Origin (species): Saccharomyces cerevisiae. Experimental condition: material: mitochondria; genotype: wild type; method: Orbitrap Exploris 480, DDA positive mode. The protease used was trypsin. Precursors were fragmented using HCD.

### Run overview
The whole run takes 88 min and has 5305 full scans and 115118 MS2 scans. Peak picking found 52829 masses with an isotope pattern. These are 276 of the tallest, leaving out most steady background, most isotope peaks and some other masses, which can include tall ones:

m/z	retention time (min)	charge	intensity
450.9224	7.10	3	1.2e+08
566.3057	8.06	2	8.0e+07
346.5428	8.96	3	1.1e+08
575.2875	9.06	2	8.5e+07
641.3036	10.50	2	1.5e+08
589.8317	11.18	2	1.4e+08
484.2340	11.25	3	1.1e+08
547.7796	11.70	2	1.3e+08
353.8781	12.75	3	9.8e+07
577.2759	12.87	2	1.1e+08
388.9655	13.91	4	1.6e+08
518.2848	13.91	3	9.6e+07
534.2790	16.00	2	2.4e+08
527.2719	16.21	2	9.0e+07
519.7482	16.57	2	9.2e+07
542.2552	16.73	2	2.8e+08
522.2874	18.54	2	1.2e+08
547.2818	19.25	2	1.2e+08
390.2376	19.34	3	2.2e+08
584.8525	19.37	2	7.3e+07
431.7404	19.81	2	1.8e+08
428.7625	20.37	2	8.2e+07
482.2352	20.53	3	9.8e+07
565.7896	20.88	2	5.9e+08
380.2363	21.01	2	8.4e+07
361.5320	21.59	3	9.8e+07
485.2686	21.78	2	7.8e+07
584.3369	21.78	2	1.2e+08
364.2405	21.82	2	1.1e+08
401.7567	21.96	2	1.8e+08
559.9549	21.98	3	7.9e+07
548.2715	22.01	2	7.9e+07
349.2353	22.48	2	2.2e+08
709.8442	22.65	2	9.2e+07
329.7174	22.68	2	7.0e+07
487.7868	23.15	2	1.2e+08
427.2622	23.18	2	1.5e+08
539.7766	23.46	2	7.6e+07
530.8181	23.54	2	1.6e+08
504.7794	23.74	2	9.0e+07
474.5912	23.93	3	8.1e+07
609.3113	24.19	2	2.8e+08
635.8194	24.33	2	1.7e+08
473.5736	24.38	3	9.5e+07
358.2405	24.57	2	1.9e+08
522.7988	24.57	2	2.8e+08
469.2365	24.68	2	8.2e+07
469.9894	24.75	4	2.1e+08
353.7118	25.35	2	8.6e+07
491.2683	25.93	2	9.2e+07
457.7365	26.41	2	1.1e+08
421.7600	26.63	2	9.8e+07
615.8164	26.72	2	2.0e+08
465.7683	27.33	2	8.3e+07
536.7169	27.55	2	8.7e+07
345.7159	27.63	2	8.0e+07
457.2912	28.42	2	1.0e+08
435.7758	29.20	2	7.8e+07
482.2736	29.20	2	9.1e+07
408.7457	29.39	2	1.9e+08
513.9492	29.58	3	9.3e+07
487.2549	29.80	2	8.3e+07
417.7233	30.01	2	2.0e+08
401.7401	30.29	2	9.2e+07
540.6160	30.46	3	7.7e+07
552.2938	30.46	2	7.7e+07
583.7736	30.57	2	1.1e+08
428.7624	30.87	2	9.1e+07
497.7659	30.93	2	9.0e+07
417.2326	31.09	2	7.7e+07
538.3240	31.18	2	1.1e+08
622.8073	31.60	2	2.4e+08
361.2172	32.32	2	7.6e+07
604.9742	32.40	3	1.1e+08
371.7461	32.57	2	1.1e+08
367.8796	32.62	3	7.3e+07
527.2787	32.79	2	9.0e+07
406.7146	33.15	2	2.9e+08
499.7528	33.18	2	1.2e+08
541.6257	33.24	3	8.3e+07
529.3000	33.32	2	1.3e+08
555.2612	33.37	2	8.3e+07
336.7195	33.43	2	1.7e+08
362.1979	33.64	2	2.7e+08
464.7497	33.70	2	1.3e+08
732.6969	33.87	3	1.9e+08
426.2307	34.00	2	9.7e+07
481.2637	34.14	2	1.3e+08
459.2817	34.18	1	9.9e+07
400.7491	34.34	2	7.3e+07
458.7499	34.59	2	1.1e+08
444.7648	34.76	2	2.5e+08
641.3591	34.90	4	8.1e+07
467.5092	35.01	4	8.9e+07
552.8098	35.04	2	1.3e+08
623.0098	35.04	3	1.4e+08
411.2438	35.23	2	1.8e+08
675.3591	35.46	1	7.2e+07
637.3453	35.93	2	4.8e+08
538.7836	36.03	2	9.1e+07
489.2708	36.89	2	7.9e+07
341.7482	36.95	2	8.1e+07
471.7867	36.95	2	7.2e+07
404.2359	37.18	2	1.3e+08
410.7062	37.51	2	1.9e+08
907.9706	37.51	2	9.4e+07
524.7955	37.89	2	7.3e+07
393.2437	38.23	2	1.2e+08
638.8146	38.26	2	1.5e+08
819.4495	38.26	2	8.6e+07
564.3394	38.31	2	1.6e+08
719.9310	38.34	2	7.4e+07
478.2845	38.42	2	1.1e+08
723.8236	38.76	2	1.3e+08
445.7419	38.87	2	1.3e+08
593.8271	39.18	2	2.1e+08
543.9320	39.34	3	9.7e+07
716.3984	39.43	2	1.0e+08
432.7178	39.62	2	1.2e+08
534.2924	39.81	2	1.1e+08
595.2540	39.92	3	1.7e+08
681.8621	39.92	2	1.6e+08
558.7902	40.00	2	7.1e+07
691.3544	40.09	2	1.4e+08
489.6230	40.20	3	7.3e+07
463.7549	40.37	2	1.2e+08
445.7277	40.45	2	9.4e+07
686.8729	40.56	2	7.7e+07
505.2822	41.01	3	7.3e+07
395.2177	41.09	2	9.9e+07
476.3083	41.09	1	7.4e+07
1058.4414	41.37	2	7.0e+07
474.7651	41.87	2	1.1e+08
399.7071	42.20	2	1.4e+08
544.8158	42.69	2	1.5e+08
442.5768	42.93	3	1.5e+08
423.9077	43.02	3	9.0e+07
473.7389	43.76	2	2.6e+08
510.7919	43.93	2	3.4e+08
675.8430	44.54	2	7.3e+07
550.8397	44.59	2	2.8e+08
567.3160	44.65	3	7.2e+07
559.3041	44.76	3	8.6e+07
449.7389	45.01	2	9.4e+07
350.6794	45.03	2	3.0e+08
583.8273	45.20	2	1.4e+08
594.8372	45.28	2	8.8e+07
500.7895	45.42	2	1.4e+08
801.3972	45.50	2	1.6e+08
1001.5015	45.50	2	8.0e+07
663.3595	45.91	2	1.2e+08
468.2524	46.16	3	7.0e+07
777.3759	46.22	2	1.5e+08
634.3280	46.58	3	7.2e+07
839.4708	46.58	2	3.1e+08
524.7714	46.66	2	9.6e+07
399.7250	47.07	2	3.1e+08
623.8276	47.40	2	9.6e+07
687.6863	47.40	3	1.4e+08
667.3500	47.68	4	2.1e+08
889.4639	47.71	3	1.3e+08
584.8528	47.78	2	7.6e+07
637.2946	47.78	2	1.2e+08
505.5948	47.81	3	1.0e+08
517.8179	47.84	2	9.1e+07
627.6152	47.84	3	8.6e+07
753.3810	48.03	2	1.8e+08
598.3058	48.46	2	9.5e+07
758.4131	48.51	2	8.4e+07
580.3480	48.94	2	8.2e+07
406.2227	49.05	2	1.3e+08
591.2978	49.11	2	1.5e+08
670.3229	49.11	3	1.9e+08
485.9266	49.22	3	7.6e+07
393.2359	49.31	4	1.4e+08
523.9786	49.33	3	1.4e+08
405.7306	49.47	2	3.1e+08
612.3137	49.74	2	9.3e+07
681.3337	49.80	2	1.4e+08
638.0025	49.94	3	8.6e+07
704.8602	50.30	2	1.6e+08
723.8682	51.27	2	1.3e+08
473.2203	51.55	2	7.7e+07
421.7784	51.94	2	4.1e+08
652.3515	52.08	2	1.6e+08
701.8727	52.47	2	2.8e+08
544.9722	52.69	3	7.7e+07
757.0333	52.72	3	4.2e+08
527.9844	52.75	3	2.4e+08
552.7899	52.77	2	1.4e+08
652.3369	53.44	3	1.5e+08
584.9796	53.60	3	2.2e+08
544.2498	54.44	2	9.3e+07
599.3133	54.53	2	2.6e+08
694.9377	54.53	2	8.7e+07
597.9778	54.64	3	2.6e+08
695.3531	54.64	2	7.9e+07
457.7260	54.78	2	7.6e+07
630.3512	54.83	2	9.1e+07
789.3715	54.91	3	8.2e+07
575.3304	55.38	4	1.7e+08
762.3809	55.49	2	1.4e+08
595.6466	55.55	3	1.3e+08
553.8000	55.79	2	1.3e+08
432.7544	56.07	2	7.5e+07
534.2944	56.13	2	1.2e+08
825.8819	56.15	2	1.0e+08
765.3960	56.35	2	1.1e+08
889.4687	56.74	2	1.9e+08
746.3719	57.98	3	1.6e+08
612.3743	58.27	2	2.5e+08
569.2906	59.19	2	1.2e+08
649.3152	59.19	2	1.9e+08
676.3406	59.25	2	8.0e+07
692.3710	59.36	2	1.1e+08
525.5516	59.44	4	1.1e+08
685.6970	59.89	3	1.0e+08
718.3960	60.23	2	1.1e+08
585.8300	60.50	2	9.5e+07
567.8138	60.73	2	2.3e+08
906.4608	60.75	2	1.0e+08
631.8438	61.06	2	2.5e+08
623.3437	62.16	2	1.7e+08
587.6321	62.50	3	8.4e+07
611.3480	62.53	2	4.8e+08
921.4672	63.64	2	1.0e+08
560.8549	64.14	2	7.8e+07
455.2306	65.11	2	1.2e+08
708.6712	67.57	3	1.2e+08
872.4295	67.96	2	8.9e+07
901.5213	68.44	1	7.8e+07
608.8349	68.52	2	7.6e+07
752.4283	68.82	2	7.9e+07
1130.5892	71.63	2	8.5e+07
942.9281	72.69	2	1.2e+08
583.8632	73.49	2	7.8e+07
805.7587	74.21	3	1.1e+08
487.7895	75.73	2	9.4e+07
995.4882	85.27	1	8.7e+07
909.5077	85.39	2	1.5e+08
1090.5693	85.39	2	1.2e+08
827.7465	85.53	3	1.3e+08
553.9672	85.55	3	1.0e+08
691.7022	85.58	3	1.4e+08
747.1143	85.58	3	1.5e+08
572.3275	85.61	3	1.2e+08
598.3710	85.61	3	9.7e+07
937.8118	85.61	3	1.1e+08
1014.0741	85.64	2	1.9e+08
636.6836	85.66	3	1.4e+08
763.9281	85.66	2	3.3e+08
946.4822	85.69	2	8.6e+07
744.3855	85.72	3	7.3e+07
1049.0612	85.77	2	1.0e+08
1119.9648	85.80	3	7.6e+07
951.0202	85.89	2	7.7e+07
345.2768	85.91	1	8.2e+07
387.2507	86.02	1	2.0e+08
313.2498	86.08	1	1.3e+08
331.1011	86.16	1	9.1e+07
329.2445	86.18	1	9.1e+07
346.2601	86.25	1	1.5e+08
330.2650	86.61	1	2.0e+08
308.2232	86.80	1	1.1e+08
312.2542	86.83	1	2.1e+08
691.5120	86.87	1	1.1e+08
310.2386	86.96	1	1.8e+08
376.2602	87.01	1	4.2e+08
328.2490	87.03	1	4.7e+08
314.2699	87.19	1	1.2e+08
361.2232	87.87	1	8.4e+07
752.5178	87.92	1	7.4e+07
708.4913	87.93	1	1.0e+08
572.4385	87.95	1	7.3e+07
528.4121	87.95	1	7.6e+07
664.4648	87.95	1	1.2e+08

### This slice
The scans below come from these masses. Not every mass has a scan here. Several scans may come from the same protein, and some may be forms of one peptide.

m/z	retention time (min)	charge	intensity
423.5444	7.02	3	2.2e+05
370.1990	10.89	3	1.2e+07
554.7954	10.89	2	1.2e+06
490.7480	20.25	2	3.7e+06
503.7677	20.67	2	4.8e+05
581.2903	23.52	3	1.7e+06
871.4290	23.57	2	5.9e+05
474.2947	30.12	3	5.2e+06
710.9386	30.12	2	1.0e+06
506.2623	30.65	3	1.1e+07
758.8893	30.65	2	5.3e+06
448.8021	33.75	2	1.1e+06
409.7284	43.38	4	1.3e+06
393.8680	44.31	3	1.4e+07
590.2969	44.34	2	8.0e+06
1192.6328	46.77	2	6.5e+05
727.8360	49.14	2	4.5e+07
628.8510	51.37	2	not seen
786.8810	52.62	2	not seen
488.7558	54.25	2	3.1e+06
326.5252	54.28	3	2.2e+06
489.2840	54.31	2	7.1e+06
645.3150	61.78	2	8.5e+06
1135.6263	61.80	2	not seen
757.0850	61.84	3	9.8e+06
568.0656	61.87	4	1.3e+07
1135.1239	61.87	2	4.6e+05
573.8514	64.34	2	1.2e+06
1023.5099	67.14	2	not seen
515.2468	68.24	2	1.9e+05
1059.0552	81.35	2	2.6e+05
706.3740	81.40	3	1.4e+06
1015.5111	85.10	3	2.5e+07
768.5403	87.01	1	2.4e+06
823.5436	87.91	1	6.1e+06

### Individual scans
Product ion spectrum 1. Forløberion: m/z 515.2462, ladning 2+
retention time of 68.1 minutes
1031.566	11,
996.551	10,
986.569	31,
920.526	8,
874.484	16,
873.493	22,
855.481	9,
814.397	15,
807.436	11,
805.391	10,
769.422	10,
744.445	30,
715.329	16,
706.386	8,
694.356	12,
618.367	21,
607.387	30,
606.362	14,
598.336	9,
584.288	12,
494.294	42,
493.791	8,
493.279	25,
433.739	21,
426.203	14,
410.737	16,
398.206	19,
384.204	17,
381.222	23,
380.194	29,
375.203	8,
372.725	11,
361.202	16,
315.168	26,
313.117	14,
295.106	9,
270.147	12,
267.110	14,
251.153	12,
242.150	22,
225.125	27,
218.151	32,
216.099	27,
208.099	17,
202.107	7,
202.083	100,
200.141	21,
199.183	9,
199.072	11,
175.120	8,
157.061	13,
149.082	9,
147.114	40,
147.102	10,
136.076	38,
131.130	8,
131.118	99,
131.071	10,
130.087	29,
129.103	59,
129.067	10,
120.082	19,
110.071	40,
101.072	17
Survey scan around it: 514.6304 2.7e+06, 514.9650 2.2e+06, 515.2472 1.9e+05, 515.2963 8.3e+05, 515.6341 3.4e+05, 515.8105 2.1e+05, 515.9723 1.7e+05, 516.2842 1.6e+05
Fragment ions:
  175.120 y_1
  584.288 y_4
  715.329 y_5
  814.397 y_6
  216.099 b_2
  315.168 b_3
  199.072 b_2-NH3
  120.082 immonium F
Candidate sequences:
1. TNVMDFFR, moderate
Protein: Mitochondrial 2-oxodicarboxylate carrier 1 (ODC1, Q03028), if the peptide is right

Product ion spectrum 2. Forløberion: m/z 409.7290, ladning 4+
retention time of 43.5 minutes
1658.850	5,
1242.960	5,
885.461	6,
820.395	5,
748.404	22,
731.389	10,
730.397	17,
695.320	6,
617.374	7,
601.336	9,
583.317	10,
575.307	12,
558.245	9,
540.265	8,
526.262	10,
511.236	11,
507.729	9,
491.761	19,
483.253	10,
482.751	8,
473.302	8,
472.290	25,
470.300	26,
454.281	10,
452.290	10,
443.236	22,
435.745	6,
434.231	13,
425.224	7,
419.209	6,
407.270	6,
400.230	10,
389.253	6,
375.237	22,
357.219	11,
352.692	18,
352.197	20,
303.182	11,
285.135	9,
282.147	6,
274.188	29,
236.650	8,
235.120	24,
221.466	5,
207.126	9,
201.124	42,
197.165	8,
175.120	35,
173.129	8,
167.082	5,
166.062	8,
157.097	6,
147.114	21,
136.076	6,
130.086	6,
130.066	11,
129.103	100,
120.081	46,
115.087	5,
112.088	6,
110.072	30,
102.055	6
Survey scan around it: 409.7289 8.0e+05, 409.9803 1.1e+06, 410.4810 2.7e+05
Fragment ions:
  175.120 y_1
  274.188 y_2
  375.237 y_3
  472.290 y_4
  236.650 y_4^2
  601.336 y_5
  748.404 y_6
  885.461 y_7
  443.236 y_7^2
  491.761 y_8^2
  357.219 b_3
  470.300 b_4
  731.389 b_13^2
  454.281 y_4-H2O
  583.317 y_5-H2O
  730.397 y_6-H2O
  434.231 y_7-H2O^2
  482.751 y_8-H2O^2
  483.253 y_8-NH3^2
  452.290 b_4-H2O
  435.745 b_8-H2O^2
  201.124 a_2
  207.126 int. PH-CO
  235.120 int. PH
  282.147 int. PSP
  285.135 int. HF
  419.209 int. PSPH
  511.236 int. PHFE
  695.320 int. PSPHFE
  102.055 immonium E
  110.072 immonium H
  112.088 immonium R-NH3
  120.081 immonium F
Candidate sequences:
1. DLKLPSPHFEPTVR, very high
Protein: Large ribosomal subunit protein bL27m (MRP7, P12687)

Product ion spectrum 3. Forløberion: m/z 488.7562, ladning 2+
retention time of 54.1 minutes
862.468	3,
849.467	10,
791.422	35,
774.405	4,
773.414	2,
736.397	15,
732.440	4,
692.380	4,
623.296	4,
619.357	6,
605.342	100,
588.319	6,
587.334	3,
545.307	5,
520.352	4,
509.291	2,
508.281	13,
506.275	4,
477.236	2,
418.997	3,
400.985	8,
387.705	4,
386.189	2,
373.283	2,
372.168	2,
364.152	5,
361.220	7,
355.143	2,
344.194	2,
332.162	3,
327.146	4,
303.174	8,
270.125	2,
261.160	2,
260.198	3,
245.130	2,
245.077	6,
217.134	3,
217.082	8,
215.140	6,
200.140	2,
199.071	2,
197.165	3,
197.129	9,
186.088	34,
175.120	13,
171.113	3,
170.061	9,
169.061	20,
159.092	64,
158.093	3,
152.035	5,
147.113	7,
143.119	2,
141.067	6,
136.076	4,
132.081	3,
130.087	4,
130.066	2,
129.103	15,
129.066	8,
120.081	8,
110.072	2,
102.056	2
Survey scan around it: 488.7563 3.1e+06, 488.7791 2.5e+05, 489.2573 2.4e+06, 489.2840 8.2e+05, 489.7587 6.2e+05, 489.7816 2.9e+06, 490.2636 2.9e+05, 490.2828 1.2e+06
Fragment ions:
  175.120 y_1
  361.220 y_3
  605.342 y_5
  303.174 y_5^2
  791.422 y_6
  186.088 b_2
  372.168 b_3
  344.194 y_3-NH3
  587.334 y_5-H2O
  588.319 y_5-NH3
  773.414 y_6-H2O
  387.705 y_6-NH3^2
  169.061 b_2-NH3
  355.143 b_3-NH3
  158.093 a_2
  217.134 int. PF-CO
  245.130 int. PF
  332.162 int. PFS
  120.081 immonium F
  159.092 immonium W
Candidate sequences:
1. GQWPFSVR, very high
Protein: Mitochondrial ATPase complex subunit ATP10 (ATP10, P18496)

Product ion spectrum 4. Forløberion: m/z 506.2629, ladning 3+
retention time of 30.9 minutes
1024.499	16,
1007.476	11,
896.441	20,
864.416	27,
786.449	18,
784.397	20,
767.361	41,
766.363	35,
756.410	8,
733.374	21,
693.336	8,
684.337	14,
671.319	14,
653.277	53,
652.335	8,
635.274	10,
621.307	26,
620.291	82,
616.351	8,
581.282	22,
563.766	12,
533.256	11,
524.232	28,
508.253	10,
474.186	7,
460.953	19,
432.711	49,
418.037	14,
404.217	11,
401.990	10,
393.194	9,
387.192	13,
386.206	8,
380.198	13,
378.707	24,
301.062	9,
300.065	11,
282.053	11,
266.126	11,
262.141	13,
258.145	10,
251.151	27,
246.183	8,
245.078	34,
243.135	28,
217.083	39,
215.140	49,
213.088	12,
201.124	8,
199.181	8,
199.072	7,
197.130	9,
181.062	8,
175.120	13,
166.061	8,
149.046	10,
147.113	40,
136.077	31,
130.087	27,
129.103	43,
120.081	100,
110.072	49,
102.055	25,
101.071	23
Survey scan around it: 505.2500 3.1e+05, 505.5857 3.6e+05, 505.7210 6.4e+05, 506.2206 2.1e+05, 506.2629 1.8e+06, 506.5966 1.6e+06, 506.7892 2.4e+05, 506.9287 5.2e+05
Fragment ions:
  147.113 y_1
  404.217 y_3
  533.256 y_4
  620.291 y_5
  733.374 y_6
  896.441 y_7
  1024.499 y_8
  581.282 y_9^2
  243.135 b_2
  784.397 b_6
  129.103 y_1-H2O
  130.087 y_1-NH3
  258.145 y_2-H2O
  386.206 y_3-H2O
  387.192 y_3-NH3
  1007.476 y_8-NH3
  693.336 y_11-H2O^2
  215.140 a_2
  756.410 a_6
  474.186 int. SEQE
  508.253 int. ELHQ
  101.071 immonium Q
  102.055 immonium E
  110.072 immonium H
  136.077 immonium Y
Candidate sequences:
1. LELHQYISEQEK, very high
Protein: Large ribosomal subunit protein bL27m (MRP7, P12687)
Probably co-isolated: DEIEMSMR, charge 2, m/z 505.72; its peaks: y_1 175.120, b_2 245.078, y_3 393.194, y_4 524.232, y_5 653.277, y_6 766.363

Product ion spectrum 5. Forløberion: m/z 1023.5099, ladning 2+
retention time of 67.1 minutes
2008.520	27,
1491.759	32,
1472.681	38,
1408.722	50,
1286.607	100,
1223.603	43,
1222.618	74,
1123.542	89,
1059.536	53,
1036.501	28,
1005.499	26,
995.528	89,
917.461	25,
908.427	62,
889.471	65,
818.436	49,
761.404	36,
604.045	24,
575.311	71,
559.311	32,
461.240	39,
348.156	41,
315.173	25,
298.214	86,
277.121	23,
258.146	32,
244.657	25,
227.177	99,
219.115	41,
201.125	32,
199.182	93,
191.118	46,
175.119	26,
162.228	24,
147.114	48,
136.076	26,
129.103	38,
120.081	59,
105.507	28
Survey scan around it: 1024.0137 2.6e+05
Fragment ions:
  147.114 y_1
  575.311 y_5
  761.404 y_7
  818.436 y_8
  889.471 y_9
  1036.501 y_10
  1123.542 y_11
  1286.607 y_12
  1472.681 y_14
  227.177 b_2
  298.214 b_3
  129.103 y_1-H2O
  258.146 y_2-H2O
  1059.536 y_11-CH4SO
  199.182 a_2
  191.118 int. AF-CO
  219.115 int. AF
  277.121 int. FE
  348.156 int. AFE
  461.240 int. IAFE
  120.081 immonium F
  136.076 immonium Y
Candidate sequences:
1. LIAFESVYSM(+15.99)AGSVADIEK, very high
Protein: 5-aminolevulinate synthase, mitochondrial (HEM1, P09950)

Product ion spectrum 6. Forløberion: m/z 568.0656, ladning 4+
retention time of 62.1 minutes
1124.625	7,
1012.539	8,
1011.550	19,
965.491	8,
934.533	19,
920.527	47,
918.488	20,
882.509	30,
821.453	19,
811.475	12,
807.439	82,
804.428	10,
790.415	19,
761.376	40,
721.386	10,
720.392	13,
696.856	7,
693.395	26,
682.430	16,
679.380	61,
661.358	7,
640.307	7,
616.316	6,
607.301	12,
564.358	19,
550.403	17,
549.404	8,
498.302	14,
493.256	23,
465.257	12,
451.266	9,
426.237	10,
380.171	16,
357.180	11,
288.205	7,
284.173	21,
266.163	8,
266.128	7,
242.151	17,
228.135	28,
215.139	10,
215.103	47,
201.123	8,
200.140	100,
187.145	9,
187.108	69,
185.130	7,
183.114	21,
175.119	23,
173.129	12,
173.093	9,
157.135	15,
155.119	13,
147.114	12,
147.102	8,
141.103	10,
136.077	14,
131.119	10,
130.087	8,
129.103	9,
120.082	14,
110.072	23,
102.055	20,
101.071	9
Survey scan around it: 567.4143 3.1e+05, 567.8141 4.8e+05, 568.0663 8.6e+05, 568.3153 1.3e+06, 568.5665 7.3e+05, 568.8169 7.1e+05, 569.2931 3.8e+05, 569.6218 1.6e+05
Fragment ions:
  147.114 y_1
  284.173 y_2
  498.302 y_4
  682.430 y_6
  811.475 y_7
  882.509 y_8
  1011.550 y_9
  1124.625 y_10
  451.266 y_12^3
  228.135 b_2
  493.256 b_5
  607.301 b_6
  720.392 b_7
  918.488 b_9
  129.103 y_1-H2O
  130.087 y_1-NH3
  266.163 y_2-H2O
  1012.539 y_19-H2O^2
  721.386 b_14-NH3^2
  200.140 a_2
  465.257 a_5
  242.151 int. IAG
  266.128 int. AGH
  357.180 int. NLE
  380.171 int. AGHN
  426.237 int. NIPT
  102.055 immonium E
  110.072 immonium H
Candidate sequences:
1. NIAGHNIPTLNLEAELATLHK, very high
Protein: 5-aminolevulinate synthase, mitochondrial (HEM1, P09950)

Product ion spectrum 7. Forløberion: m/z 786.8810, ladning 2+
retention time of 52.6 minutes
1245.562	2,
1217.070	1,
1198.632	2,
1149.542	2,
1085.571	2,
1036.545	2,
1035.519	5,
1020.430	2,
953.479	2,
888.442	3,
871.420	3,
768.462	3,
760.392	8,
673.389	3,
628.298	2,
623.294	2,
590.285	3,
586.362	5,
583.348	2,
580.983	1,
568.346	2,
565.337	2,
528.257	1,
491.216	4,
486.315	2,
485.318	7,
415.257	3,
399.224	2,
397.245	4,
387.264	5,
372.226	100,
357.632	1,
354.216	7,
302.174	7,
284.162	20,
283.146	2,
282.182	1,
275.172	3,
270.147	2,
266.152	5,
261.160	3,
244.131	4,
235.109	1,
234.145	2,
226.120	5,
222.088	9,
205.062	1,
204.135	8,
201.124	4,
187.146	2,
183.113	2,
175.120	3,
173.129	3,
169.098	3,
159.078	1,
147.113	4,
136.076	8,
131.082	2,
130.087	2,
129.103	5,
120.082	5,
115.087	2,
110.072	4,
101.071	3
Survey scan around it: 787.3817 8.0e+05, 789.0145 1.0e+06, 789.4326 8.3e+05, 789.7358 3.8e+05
Fragment ions:
  147.113 y_1
  261.160 y_2
  491.216 y_4
  590.285 y_5
  760.392 y_7
  888.442 y_8
  1035.519 y_9
  201.124 b_2
  129.103 y_1-H2O
  130.087 y_1-NH3
  244.131 y_2-NH3
  871.420 y_8-NH3
  183.113 b_2-H2O
  270.147 b_3-H2O
  173.129 a_2
  101.071 immonium Q
  120.082 immonium F
  136.076 immonium Y
Candidate sequences:
1. LSSSYFQGIVDDNK, very high
Protein: Mitochondrial ATPase complex subunit ATP10 (ATP10, P18496)

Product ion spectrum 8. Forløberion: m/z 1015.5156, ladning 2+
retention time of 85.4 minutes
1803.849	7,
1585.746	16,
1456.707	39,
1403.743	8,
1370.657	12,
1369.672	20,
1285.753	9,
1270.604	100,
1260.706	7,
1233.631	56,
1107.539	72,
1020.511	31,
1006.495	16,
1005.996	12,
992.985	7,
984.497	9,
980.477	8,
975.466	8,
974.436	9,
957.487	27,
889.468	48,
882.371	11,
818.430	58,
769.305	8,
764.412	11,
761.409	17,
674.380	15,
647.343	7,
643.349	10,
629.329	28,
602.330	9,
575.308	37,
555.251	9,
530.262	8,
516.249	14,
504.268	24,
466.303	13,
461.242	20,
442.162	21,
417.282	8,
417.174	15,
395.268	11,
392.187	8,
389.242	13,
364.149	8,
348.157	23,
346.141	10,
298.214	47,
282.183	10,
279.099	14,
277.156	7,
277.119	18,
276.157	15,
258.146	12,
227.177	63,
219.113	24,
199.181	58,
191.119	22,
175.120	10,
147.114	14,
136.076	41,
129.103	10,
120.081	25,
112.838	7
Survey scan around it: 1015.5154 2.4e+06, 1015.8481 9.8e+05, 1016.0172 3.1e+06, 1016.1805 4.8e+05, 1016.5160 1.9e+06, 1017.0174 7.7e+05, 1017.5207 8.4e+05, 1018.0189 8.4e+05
Compared with scan 5, this peptide measures about 15.99 Da lighter. The peaks in common include that scan's b_2, b_3, y_1, y_5, y_7, y_8 and y_9. Moved by the same mass: scan 5's y_10 to 1020.511, y_11 to 1107.539, y_12 to 1270.604, y_14 to 1456.707.
Fragment ions:
  147.114 y_1
  276.157 y_2
  389.242 y_3
  504.268 y_4
  575.308 y_5
  674.380 y_6
  761.409 y_7
  818.430 y_8
  889.468 y_9
  1020.511 y_10
  1107.539 y_11
  1270.604 y_12
  1369.672 y_13
  1456.707 y_14
  1585.746 y_15
  1803.849 y_17
  227.177 b_2
  298.214 b_3
  129.103 y_1-H2O
  258.146 y_2-H2O
  643.349 b_6-H2O
  199.181 a_2
  191.119 int. AF-CO
  219.113 int. AF
  277.119 int. FE
  346.141 int. FES-H2O
  348.157 int. AFE
  364.149 int. FES
  461.242 int. IAFE
  120.081 immonium F
  136.076 immonium Y
Candidate sequences:
1. LIAFESVYSMAGSVADIEK, very high
Protein: 5-aminolevulinate synthase, mitochondrial (HEM1, P09950)
Probably co-isolated: YDYLISAVGAEPNTFGIPGVTDYGHFLK, charge 3, m/z 1015.50; its peaks: b_2 279.099, b_3 442.162, b_4 555.251, y_6 764.412, y_11 1233.631, y_13 1403.743

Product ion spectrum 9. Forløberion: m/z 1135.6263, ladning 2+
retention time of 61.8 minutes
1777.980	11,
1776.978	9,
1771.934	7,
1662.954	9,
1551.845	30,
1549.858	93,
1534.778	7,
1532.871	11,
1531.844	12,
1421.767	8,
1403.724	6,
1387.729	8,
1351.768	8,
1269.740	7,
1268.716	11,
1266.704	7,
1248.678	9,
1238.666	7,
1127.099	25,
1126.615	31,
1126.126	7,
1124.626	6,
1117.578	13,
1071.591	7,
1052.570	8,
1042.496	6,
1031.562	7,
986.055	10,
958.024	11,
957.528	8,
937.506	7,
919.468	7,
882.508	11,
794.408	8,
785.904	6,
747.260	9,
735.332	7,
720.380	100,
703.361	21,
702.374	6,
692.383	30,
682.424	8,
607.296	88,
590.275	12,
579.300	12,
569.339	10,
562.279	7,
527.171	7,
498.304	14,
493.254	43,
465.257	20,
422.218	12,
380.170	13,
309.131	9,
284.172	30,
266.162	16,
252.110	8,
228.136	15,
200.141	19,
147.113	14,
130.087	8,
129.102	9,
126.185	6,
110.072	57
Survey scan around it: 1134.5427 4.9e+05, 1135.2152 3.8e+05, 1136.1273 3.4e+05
Fragment ions:
  147.113 y_1
  284.172 y_2
  498.304 y_4
  569.339 y_5
  682.424 y_6
  882.508 y_8
  1124.626 y_10
  1238.666 y_11
  1351.768 y_12
  1549.858 y_14
  1662.954 y_15
  1776.978 y_16
  957.528 y_17^2
  986.055 y_18^2
  228.136 b_2
  493.254 b_5
  607.296 b_6
  720.380 b_7
  1031.562 b_10
  1387.729 b_13
  794.408 b_15^2
  1771.934 b_17
  129.102 y_1-H2O
  130.087 y_1-NH3
  266.162 y_2-H2O
  1531.844 y_14-H2O
  590.275 b_6-NH3
  702.374 b_7-H2O
  703.361 b_7-NH3
  785.904 b_15-NH3^2
  200.141 a_2
  465.257 a_5
  579.300 a_6
  692.383 a_7
  1126.126 precursor-H2O^2
  1126.615 precursor-NH3^2
  252.110 int. HN
  309.131 int. GHN
  380.170 int. AGHN
  422.218 int. GHNI
  110.072 immonium H
  958.024 y_17^2 M+1
  1777.980 y_16 M+1
Candidate sequences:
1. NIAGHNIPTLNLEAELATLHK with an M+1 precursor, very high
Protein: 5-aminolevulinate synthase, mitochondrial (HEM1, P09950)

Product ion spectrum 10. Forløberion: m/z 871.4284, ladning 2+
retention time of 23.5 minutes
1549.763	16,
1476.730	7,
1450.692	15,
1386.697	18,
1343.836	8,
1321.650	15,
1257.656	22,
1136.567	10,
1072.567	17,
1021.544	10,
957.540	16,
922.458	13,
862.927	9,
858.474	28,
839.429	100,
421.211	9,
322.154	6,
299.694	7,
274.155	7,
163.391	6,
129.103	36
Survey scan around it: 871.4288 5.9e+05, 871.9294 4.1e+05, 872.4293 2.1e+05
Fragment ions:
  322.154 y_2
  1021.544 y_9
  1136.567 y_10
  1321.650 y_12
  1450.692 y_13
  421.211 b_3
  858.474 y_8-CH4SO
  957.540 y_9-CH4SO
  1072.567 y_10-CH4SO
  1257.656 y_12-CH4SO
  1386.697 y_13-CH4SO
  1549.763 y_14-CH4SO
  274.155 b_2-H2O
  839.429 precursor-CH4SO^2
Candidate sequences:
1. KYEGQDVSTGEIIM(+15.99)R, high
Protein: Large ribosomal subunit protein bL27m (MRP7, P12687)

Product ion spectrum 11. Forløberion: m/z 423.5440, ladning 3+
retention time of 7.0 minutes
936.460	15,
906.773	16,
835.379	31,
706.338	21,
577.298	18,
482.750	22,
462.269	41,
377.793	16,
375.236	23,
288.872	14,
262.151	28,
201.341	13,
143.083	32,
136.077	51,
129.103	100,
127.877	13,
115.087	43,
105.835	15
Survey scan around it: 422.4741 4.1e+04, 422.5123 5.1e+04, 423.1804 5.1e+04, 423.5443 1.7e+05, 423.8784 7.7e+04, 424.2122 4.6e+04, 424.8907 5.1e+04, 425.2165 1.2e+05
Fragment ions:
  262.151 y_2
  375.236 y_3
  462.269 y_4
  577.298 y_5
  706.338 y_6
  835.379 y_7
  143.083 b_2
  115.087 a_2
  136.077 immonium Y
Candidate sequences:
1. AAYKEEN(+0.98)SISR, very high
Protein: Large ribosomal subunit protein bL27m (MRP7, P12687)

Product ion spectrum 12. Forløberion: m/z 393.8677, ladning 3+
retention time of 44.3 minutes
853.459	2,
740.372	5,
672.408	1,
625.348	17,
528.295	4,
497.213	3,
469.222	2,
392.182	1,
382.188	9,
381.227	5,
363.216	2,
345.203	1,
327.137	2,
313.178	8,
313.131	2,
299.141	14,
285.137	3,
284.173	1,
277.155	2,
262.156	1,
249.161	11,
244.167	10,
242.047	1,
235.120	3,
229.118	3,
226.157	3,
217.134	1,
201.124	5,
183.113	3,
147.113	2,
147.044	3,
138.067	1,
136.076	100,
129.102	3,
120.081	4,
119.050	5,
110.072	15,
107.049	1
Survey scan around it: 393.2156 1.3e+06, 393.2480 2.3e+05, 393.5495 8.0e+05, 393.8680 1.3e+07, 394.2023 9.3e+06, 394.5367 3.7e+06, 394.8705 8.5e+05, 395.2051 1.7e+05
Fragment ions:
  147.113 y_1
  244.167 y_2
  381.227 y_3
  528.295 y_4
  625.348 y_5
  313.178 y_5^2
  740.372 y_6
  853.459 y_7
  327.137 b_2
  129.102 y_1-H2O
  226.157 y_2-H2O
  363.216 y_3-H2O
  299.141 a_2
  201.124 int. LD-CO
  229.118 int. LD
  235.120 int. HP
  249.161 int. YL-CO
  277.155 int. YL
  285.137 int. FH
  382.188 int. PFH
  392.182 int. YLD
  497.213 int. DPFH
  110.072 immonium H
  120.081 immonium F
  136.076 immonium Y
Candidate sequences:
1. YYLDPFHPK, very high
Protein: Large ribosomal subunit protein bL27m (MRP7, P12687)

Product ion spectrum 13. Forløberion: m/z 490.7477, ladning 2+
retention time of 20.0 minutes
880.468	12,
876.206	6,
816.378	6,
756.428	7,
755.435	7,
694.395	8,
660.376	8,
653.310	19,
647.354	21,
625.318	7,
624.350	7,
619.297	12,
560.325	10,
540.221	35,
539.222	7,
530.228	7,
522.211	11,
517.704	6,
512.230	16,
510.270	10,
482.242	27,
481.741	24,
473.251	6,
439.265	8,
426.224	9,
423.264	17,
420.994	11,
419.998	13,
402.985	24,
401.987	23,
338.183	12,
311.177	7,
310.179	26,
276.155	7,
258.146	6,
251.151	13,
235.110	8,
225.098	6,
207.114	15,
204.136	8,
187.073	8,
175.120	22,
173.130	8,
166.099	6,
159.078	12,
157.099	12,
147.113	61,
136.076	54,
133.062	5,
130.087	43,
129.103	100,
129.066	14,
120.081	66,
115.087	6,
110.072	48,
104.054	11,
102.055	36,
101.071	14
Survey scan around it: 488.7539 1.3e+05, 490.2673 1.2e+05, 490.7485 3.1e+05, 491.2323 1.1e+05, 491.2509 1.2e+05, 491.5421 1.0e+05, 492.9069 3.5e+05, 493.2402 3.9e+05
Fragment ions:
  147.113 y_1
  310.179 y_2
  423.264 y_3
  560.325 y_4
  647.354 y_5
  426.224 y_7^2
  187.073 b_2
  129.103 y_1-H2O
  130.087 y_1-NH3
  540.221 b_5-H2O
  653.310 b_6-H2O
  816.378 b_7-H2O
  102.055 a_1
  159.078 a_2
  481.741 precursor-H2O^2
  482.242 precursor-NH3^2
  207.114 int. FS-CO
  235.110 int. FS
  251.151 int. HL
  338.183 int. SHL
  110.072 immonium H
  120.081 immonium F
  136.076 immonium Y
Candidate sequences:
1. EGFSHLYK, very high
Protein: Mitochondrial 2-oxodicarboxylate carrier 1 (ODC1, Q03028)

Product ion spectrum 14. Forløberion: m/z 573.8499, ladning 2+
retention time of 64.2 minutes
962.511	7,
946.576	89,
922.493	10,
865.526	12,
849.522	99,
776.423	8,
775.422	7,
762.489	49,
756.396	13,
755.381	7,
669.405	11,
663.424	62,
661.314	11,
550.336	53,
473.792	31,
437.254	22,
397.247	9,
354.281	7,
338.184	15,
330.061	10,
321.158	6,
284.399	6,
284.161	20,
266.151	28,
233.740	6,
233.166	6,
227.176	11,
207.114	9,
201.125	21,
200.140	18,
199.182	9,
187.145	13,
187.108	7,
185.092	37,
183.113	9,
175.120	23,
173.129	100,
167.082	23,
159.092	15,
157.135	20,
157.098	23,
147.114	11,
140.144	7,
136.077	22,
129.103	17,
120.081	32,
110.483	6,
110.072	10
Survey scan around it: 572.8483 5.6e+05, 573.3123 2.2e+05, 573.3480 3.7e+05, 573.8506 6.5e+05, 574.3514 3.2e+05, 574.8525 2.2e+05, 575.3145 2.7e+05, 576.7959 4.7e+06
Fragment ions:
  175.120 y_1
  338.184 y_2
  437.254 y_3
  550.336 y_4
  663.424 y_5
  762.489 y_6
  849.522 y_7
  946.576 y_8
  473.792 y_8^2
  201.125 b_2
  321.158 y_2-NH3
  183.113 b_2-H2O
  173.129 a_2
  157.098 int. PS-CO
  167.082 int. PS-H2O
  185.092 int. PS
  187.108 int. SV
  199.182 int. LL-CO
  227.176 int. LL
  266.151 int. PSV-H2O
  284.161 int. PSV
  397.247 int. LPSV
  136.077 immonium Y
Candidate sequences:
1. SLPSVLLVYR, very high
Protein: Mitochondrial 2-oxodicarboxylate carrier 1 (ODC1, Q03028)

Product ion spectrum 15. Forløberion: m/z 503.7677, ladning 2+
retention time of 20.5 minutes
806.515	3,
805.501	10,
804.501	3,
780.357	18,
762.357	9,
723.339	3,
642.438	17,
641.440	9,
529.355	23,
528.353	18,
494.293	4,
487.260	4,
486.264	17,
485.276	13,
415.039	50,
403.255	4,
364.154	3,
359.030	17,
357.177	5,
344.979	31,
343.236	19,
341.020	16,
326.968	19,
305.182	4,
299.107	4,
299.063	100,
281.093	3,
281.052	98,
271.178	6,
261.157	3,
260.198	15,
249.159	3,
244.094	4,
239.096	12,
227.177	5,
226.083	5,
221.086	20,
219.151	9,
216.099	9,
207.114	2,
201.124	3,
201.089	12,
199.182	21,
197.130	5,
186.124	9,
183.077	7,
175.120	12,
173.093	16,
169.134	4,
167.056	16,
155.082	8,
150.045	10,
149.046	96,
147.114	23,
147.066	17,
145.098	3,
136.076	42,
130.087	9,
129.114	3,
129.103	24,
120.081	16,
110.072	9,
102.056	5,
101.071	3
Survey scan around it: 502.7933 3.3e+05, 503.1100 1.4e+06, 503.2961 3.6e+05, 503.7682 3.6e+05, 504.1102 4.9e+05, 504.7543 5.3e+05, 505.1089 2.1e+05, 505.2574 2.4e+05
Fragment ions:
  147.114 y_1
  305.182 y_3
  723.339 y_7
  780.357 y_8
  227.177 b_2
  129.103 y_1-H2O
  130.087 y_1-NH3
  762.357 y_8-H2O
  199.182 a_2
Candidate sequences:
1. LIGTAMDGTK, low
Protein: Mitochondrial ATPase complex subunit ATP10 (ATP10, P18496), if the peptide is right

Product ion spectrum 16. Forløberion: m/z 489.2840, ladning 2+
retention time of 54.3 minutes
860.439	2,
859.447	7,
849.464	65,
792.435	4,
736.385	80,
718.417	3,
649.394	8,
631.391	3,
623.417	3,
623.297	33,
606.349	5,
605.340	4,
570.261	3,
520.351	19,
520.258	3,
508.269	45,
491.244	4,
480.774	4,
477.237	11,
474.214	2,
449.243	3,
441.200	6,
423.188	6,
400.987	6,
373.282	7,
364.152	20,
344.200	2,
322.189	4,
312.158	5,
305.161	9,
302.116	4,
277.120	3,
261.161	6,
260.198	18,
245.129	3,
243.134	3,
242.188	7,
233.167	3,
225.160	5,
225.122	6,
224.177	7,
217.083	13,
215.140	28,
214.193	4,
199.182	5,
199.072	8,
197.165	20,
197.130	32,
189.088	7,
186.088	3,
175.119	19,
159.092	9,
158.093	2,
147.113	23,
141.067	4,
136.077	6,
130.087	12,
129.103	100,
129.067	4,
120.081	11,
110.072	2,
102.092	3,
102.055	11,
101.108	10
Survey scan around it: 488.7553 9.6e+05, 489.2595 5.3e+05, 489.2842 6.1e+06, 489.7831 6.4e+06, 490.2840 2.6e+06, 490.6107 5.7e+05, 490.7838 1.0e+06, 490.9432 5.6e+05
Fragment ions:
  175.119 y_1
  322.189 y_2
  508.269 y_3
  623.297 y_4
  736.385 y_5
  849.464 y_6
  242.188 b_2
  158.093 y_1-NH3
  305.161 y_2-NH3
  491.244 y_3-NH3
  224.177 b_2-H2O
  225.160 b_2-NH3
  101.108 a_1
  214.193 a_2
  480.774 precursor-NH3^2
  302.116 int. DW
  120.081 immonium F
  159.092 immonium W
Candidate sequences:
1. KLIDWFR, very high
Protein: 5-aminolevulinate synthase, mitochondrial (HEM1, P09950)

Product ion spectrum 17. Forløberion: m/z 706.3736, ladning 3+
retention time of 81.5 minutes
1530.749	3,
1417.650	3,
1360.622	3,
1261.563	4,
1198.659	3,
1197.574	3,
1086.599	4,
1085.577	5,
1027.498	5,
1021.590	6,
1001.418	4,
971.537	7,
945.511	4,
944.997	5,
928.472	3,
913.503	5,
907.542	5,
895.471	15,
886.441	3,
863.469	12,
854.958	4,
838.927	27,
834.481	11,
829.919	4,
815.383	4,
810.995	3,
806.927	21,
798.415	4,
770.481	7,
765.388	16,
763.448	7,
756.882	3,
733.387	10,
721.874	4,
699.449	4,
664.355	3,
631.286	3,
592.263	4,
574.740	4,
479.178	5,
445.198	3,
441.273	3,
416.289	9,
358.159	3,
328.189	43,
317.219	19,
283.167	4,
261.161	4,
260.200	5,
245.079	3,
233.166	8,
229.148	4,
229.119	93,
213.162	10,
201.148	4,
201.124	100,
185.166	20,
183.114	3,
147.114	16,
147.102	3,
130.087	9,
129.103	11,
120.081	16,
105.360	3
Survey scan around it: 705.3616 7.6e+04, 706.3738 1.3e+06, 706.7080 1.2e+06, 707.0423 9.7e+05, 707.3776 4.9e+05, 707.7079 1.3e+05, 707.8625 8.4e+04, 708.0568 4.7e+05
Fragment ions:
  147.114 y_1
  260.200 y_2
  317.219 y_3
  416.289 y_4
  763.448 y_7
  834.481 y_8
  971.537 y_9
  1085.577 y_10
  1198.659 y_11
  664.355 y_12^2
  721.874 y_13^2
  765.388 y_14^2
  838.927 y_15^2
  895.471 y_16^2
  944.997 y_17^2
  229.119 b_2
  328.189 b_3
  441.273 b_4
  129.103 y_1-H2O
  130.087 y_1-NH3
  699.449 y_7-CH4SO
  770.481 y_8-CH4SO
  907.542 y_9-CH4SO
  1021.590 y_10-CH4SO
  733.387 y_14-CH4SO^2
  756.882 y_14-NH3^2
  806.927 y_15-CH4SO^2
  829.919 y_15-H2O^2
  863.469 y_16-CH4SO^2
  201.124 a_2
  185.166 int. LV-CO
  213.162 int. LV
  233.166 int. IF-CO
  245.079 int. DE
  261.161 int. IF
  445.198 int. SDEL
  479.178 int. FSDE
  120.081 immonium F
Candidate sequences:
1. DLVIFSDELNHASM(+15.99)IVGIK, very high
Protein: 5-aminolevulinate synthase, mitochondrial (HEM1, P09950)

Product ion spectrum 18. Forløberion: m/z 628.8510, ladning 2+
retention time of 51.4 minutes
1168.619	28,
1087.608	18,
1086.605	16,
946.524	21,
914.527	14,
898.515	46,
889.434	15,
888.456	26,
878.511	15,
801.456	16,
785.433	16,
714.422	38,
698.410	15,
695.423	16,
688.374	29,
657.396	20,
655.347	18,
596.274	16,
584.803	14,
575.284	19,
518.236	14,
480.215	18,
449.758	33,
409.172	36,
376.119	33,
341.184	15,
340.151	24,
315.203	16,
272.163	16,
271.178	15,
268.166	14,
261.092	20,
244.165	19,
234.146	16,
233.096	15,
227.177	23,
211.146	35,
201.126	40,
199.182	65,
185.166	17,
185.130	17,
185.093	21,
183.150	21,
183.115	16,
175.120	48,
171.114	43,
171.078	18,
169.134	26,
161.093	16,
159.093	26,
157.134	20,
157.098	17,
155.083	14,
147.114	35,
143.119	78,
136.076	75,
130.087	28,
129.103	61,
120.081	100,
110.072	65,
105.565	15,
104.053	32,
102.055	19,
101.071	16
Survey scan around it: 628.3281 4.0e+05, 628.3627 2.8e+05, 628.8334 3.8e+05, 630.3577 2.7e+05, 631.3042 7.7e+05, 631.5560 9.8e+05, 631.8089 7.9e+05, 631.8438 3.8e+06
Fragment ions:
  147.114 y_1
  244.165 y_2
  315.203 y_3
  575.284 y_5
  688.374 y_6
  801.456 y_7
  898.515 y_8
  449.758 y_8^2
  1086.605 y_10
  171.114 b_2
  272.163 b_3
  129.103 y_1-H2O
  130.087 y_1-NH3
  341.184 b_4-H2O
  143.119 a_2
  102.055 immonium E
  104.053 immonium M
  1087.608 y_10 M+1
Candidate sequences:
1. GITSPILMEAPK, very high
Protein: Mitochondrial 2-oxodicarboxylate carrier 1 (ODC1, Q03028)

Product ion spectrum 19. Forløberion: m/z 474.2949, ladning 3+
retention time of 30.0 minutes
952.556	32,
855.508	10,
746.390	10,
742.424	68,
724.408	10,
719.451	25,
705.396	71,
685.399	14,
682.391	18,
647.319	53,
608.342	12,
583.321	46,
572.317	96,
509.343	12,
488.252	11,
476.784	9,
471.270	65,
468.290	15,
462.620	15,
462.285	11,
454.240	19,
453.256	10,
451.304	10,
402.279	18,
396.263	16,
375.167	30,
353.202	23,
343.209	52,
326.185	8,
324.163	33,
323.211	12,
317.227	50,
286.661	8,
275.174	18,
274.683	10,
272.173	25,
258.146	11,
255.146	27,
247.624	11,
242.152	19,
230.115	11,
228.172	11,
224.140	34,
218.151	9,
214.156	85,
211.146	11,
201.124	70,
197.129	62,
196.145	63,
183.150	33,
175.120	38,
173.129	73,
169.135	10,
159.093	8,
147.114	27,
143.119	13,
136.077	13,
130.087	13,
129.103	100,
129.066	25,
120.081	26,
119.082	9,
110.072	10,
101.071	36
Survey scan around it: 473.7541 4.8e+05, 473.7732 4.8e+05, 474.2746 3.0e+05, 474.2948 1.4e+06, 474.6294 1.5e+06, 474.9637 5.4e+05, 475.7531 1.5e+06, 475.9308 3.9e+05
Fragment ions:
  175.120 y_1
  272.173 y_2
  343.209 y_3
  471.270 y_4
  572.317 y_5
  286.661 y_5^2
  685.399 y_6
  742.424 y_7
  855.508 y_8
  952.556 y_9
  476.784 y_9^2
  242.152 b_2
  255.146 y_2-NH3
  326.185 y_3-NH3
  453.256 y_4-H2O
  454.240 y_4-NH3
  724.408 y_7-H2O
  224.140 b_2-H2O
  323.211 b_3-H2O
  451.304 b_4-H2O
  274.683 b_5-H2O^2
  275.174 b_5-NH3^2
  719.451 b_7-NH3
  101.071 a_1
  214.156 a_2
  468.290 precursor-H2O^3
  183.150 int. PI-CO
  211.146 int. PI
  228.172 int. VK
  230.115 int. TQ
  396.263 int. KPIG
Candidate sequences:
1. QLVKPIGLTQAPR, very high
Protein: Mitochondrial ATPase complex subunit ATP10 (ATP10, P18496)

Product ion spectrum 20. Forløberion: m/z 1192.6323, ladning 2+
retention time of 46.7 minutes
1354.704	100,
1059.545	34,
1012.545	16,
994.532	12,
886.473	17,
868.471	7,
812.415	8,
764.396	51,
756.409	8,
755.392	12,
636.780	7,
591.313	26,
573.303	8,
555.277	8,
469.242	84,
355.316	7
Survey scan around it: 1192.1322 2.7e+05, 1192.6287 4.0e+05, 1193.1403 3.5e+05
Fragment ions:
  812.415 y_8
  755.392 b_7
  868.471 b_8
Candidate sequences:
1. NGEGQRLIARFITDGLAHESAK with an M+1 precursor, low
Protein: Suppressor of yeast profilin deletion (SYP1, P25623), if the peptide is right

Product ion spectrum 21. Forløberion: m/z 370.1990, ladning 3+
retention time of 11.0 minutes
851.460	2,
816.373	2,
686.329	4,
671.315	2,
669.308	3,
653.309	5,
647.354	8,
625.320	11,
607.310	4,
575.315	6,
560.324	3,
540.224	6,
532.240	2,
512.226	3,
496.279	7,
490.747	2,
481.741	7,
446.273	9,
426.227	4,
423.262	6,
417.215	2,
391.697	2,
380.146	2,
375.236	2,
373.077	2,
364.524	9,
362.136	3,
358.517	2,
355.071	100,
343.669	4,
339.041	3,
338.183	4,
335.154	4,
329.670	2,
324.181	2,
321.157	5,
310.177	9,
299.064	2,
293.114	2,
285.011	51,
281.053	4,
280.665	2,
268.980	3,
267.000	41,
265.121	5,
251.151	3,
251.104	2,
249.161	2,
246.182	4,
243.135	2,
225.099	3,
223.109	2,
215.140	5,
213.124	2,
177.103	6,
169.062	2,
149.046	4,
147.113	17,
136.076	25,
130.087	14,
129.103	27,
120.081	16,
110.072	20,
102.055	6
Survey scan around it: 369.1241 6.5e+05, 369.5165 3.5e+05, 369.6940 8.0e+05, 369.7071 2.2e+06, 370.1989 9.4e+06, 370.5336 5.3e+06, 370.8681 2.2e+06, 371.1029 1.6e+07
Against scan 13, this peptide measures about 128.09 Da heavier. Recurring here: scan 13's y_1, y_2, y_3, y_4, y_5 and y_7^2.
Fragment ions:
  147.113 y_1
  310.177 y_2
  423.262 y_3
  560.324 y_4
  280.665 y_4^2
  647.354 y_5
  324.181 y_5^2
  426.227 y_7^2
  490.747 y_8^2
  686.329 b_6
  343.669 b_6^2
  481.741 b_8^2
  129.103 y_1-H2O
  130.087 y_1-NH3
  223.109 b_4-NH3^2
  532.240 b_5-NH3
  669.308 b_6-NH3
  335.154 b_6-NH3^2
  391.697 b_7-NH3^2
  364.524 precursor-NH3^3
  338.183 int. SHL
  102.055 immonium E
  110.072 immonium H
  120.081 immonium F
  136.076 immonium Y
Candidate sequences:
1. KEGFSHLYK, very high
Protein: Mitochondrial 2-oxodicarboxylate carrier 1 (ODC1, Q03028)

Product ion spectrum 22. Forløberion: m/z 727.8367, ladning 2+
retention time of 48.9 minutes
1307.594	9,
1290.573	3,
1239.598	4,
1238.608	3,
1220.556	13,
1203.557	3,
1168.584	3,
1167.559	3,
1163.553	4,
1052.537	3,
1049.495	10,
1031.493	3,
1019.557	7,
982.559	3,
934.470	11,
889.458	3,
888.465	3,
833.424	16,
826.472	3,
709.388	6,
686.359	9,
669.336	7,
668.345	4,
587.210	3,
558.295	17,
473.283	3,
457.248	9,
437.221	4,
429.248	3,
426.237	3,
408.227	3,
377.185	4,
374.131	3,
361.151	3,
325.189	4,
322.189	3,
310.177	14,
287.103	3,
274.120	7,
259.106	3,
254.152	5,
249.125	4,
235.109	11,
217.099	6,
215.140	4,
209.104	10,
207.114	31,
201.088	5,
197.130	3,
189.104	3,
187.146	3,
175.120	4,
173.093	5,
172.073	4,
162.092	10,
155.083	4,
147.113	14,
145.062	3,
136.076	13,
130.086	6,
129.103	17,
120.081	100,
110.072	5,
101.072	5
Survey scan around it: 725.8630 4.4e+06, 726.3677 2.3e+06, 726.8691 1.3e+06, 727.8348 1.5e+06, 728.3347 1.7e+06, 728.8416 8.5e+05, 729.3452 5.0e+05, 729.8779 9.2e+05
Fragment ions:
  147.113 y_1
  310.177 y_2
  457.248 y_3
  558.295 y_4
  686.359 y_5
  833.424 y_6
  934.470 y_7
  1049.495 y_8
  1163.553 y_9
  1220.556 y_10
  1307.594 y_11
  235.109 b_2
  129.103 y_1-H2O
  130.086 y_1-NH3
  668.345 y_5-H2O
  669.336 y_5-NH3
  1031.493 y_8-H2O
  1290.573 y_11-NH3
  217.099 b_2-H2O
  274.120 b_3-H2O
  207.114 a_2
  145.062 int. SG
  172.073 int. GN
  249.125 int. TF
  259.106 int. SGN
  374.131 int. SGND
  377.185 int. TFQ
  101.072 immonium Q
  120.081 immonium F
  136.076 immonium Y
Candidate sequences:
1. FSGNDTFQTFYK, very high
Protein: Mitochondrial 2-oxodicarboxylate carrier 1 (ODC1, Q03028)

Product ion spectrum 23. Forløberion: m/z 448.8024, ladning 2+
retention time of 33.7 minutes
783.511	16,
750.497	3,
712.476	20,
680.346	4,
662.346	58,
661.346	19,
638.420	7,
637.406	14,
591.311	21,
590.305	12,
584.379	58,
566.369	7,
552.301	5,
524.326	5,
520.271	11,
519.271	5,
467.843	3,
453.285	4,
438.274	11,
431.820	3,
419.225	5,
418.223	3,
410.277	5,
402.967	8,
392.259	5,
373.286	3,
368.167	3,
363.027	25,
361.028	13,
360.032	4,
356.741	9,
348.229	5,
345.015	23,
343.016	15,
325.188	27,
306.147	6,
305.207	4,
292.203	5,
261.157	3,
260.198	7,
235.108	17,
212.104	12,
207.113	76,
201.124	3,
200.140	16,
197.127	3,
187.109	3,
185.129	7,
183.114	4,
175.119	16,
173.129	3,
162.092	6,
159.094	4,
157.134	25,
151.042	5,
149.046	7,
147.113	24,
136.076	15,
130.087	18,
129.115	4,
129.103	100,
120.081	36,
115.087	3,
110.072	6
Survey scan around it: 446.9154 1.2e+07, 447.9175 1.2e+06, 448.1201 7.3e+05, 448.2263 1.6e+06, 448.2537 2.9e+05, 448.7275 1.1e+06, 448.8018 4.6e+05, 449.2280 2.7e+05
Fragment ions:
  147.113 y_1
  260.198 y_2
  373.286 y_3
  584.379 y_5
  712.476 y_6
  356.741 y_6^2
  783.511 y_7
  392.259 y_7^2
  185.129 b_2
  410.277 b_4
  524.326 b_5
  637.406 b_6
  750.497 b_7
  129.103 y_1-H2O
  130.087 y_1-NH3
  348.229 y_6-NH3^2
  197.127 b_4-NH3^2
  157.134 a_2
  325.188 int. PNI
  438.274 int. PNIL
  453.285 int. KPNI
Candidate sequences:
1. LAKPNILK, very high
Protein: Large ribosomal subunit protein bL27m (MRP7, P12687)

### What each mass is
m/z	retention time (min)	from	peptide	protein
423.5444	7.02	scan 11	AAYKEEN(+0.98)SISR	MRP7
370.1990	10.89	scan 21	KEGFSHLYK	ODC1
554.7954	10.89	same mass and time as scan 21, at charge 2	KEGFSHLYK	ODC1
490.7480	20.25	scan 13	EGFSHLYK	ODC1
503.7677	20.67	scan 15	LIGTAMDGTK (uncertain)	ATP10, if the peptide is right
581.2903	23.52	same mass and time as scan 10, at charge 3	KYEGQDVSTGEIIM(+15.99)R	MRP7
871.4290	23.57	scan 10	KYEGQDVSTGEIIM(+15.99)R	MRP7
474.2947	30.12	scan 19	QLVKPIGLTQAPR	ATP10
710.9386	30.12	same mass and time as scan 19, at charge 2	QLVKPIGLTQAPR	ATP10
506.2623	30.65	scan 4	LELHQYISEQEK	MRP7
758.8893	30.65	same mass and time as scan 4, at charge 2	LELHQYISEQEK	MRP7
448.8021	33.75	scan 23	LAKPNILK	MRP7
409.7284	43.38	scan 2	DLKLPSPHFEPTVR	MRP7
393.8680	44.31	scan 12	YYLDPFHPK	MRP7
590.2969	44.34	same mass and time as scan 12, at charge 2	YYLDPFHPK	MRP7
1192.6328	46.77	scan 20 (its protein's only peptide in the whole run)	NGEGQRLIARFITDGLAHESAK with an M+1 precursor (uncertain)	SYP1, if the peptide is right (rests on one peptide)
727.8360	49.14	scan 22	FSGNDTFQTFYK	ODC1
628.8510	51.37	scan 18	GITSPILMEAPK	ODC1
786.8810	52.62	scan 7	LSSSYFQGIVDDNK	ATP10
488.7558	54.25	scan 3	GQWPFSVR	ATP10
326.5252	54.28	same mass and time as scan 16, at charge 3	KLIDWFR	HEM1
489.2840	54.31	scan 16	KLIDWFR	HEM1
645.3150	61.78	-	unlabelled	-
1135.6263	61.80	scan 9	NIAGHNIPTLNLEAELATLHK with an M+1 precursor	HEM1
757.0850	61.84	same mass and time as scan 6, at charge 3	NIAGHNIPTLNLEAELATLHK	HEM1
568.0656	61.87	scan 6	NIAGHNIPTLNLEAELATLHK	HEM1
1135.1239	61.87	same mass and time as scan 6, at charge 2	NIAGHNIPTLNLEAELATLHK	HEM1
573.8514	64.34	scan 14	SLPSVLLVYR	ODC1
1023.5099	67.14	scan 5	LIAFESVYSM(+15.99)AGSVADIEK	HEM1
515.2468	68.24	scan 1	TNVMDFFR (uncertain)	ODC1, if the peptide is right
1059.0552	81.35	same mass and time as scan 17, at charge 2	DLVIFSDELNHASM(+15.99)IVGIK	HEM1
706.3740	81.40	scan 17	DLVIFSDELNHASM(+15.99)IVGIK	HEM1
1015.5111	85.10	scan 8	LIAFESVYSMAGSVADIEK	HEM1
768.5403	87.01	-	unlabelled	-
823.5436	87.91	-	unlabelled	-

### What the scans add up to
- Scans 2, 4, 10, 11, 12 and 23: 6 peptides of Large ribosomal subunit protein bL27m (MRP7, P12687). These scans cover residues 51-65, 95-103, 114-127, 139-149, 153-160 and 264-275 of its 371 residues.
- Scans 3, 7 and 19: 3 peptides of Mitochondrial ATPase complex subunit ATP10 (ATP10, P18496). These scans cover residues 39-51, 154-167 and 227-234 of its 279 residues. Scan 15 may belong here too.
- Scans 5, 6, 8, 9, 16 and 17: 4 peptides of 5-aminolevulinate synthase, mitochondrial (HEM1, P09950). These scans cover residues 152-172, 199-217, 248-266 and 351-357 of its 548 residues.
- Scans 13, 14, 18, 21 and 22: 5 peptides of Mitochondrial 2-oxodicarboxylate carrier 1 (ODC1, Q03028). These scans cover residues 74-94, 99-110 and 256-265 of its 310 residues. Scan 1 may belong here too.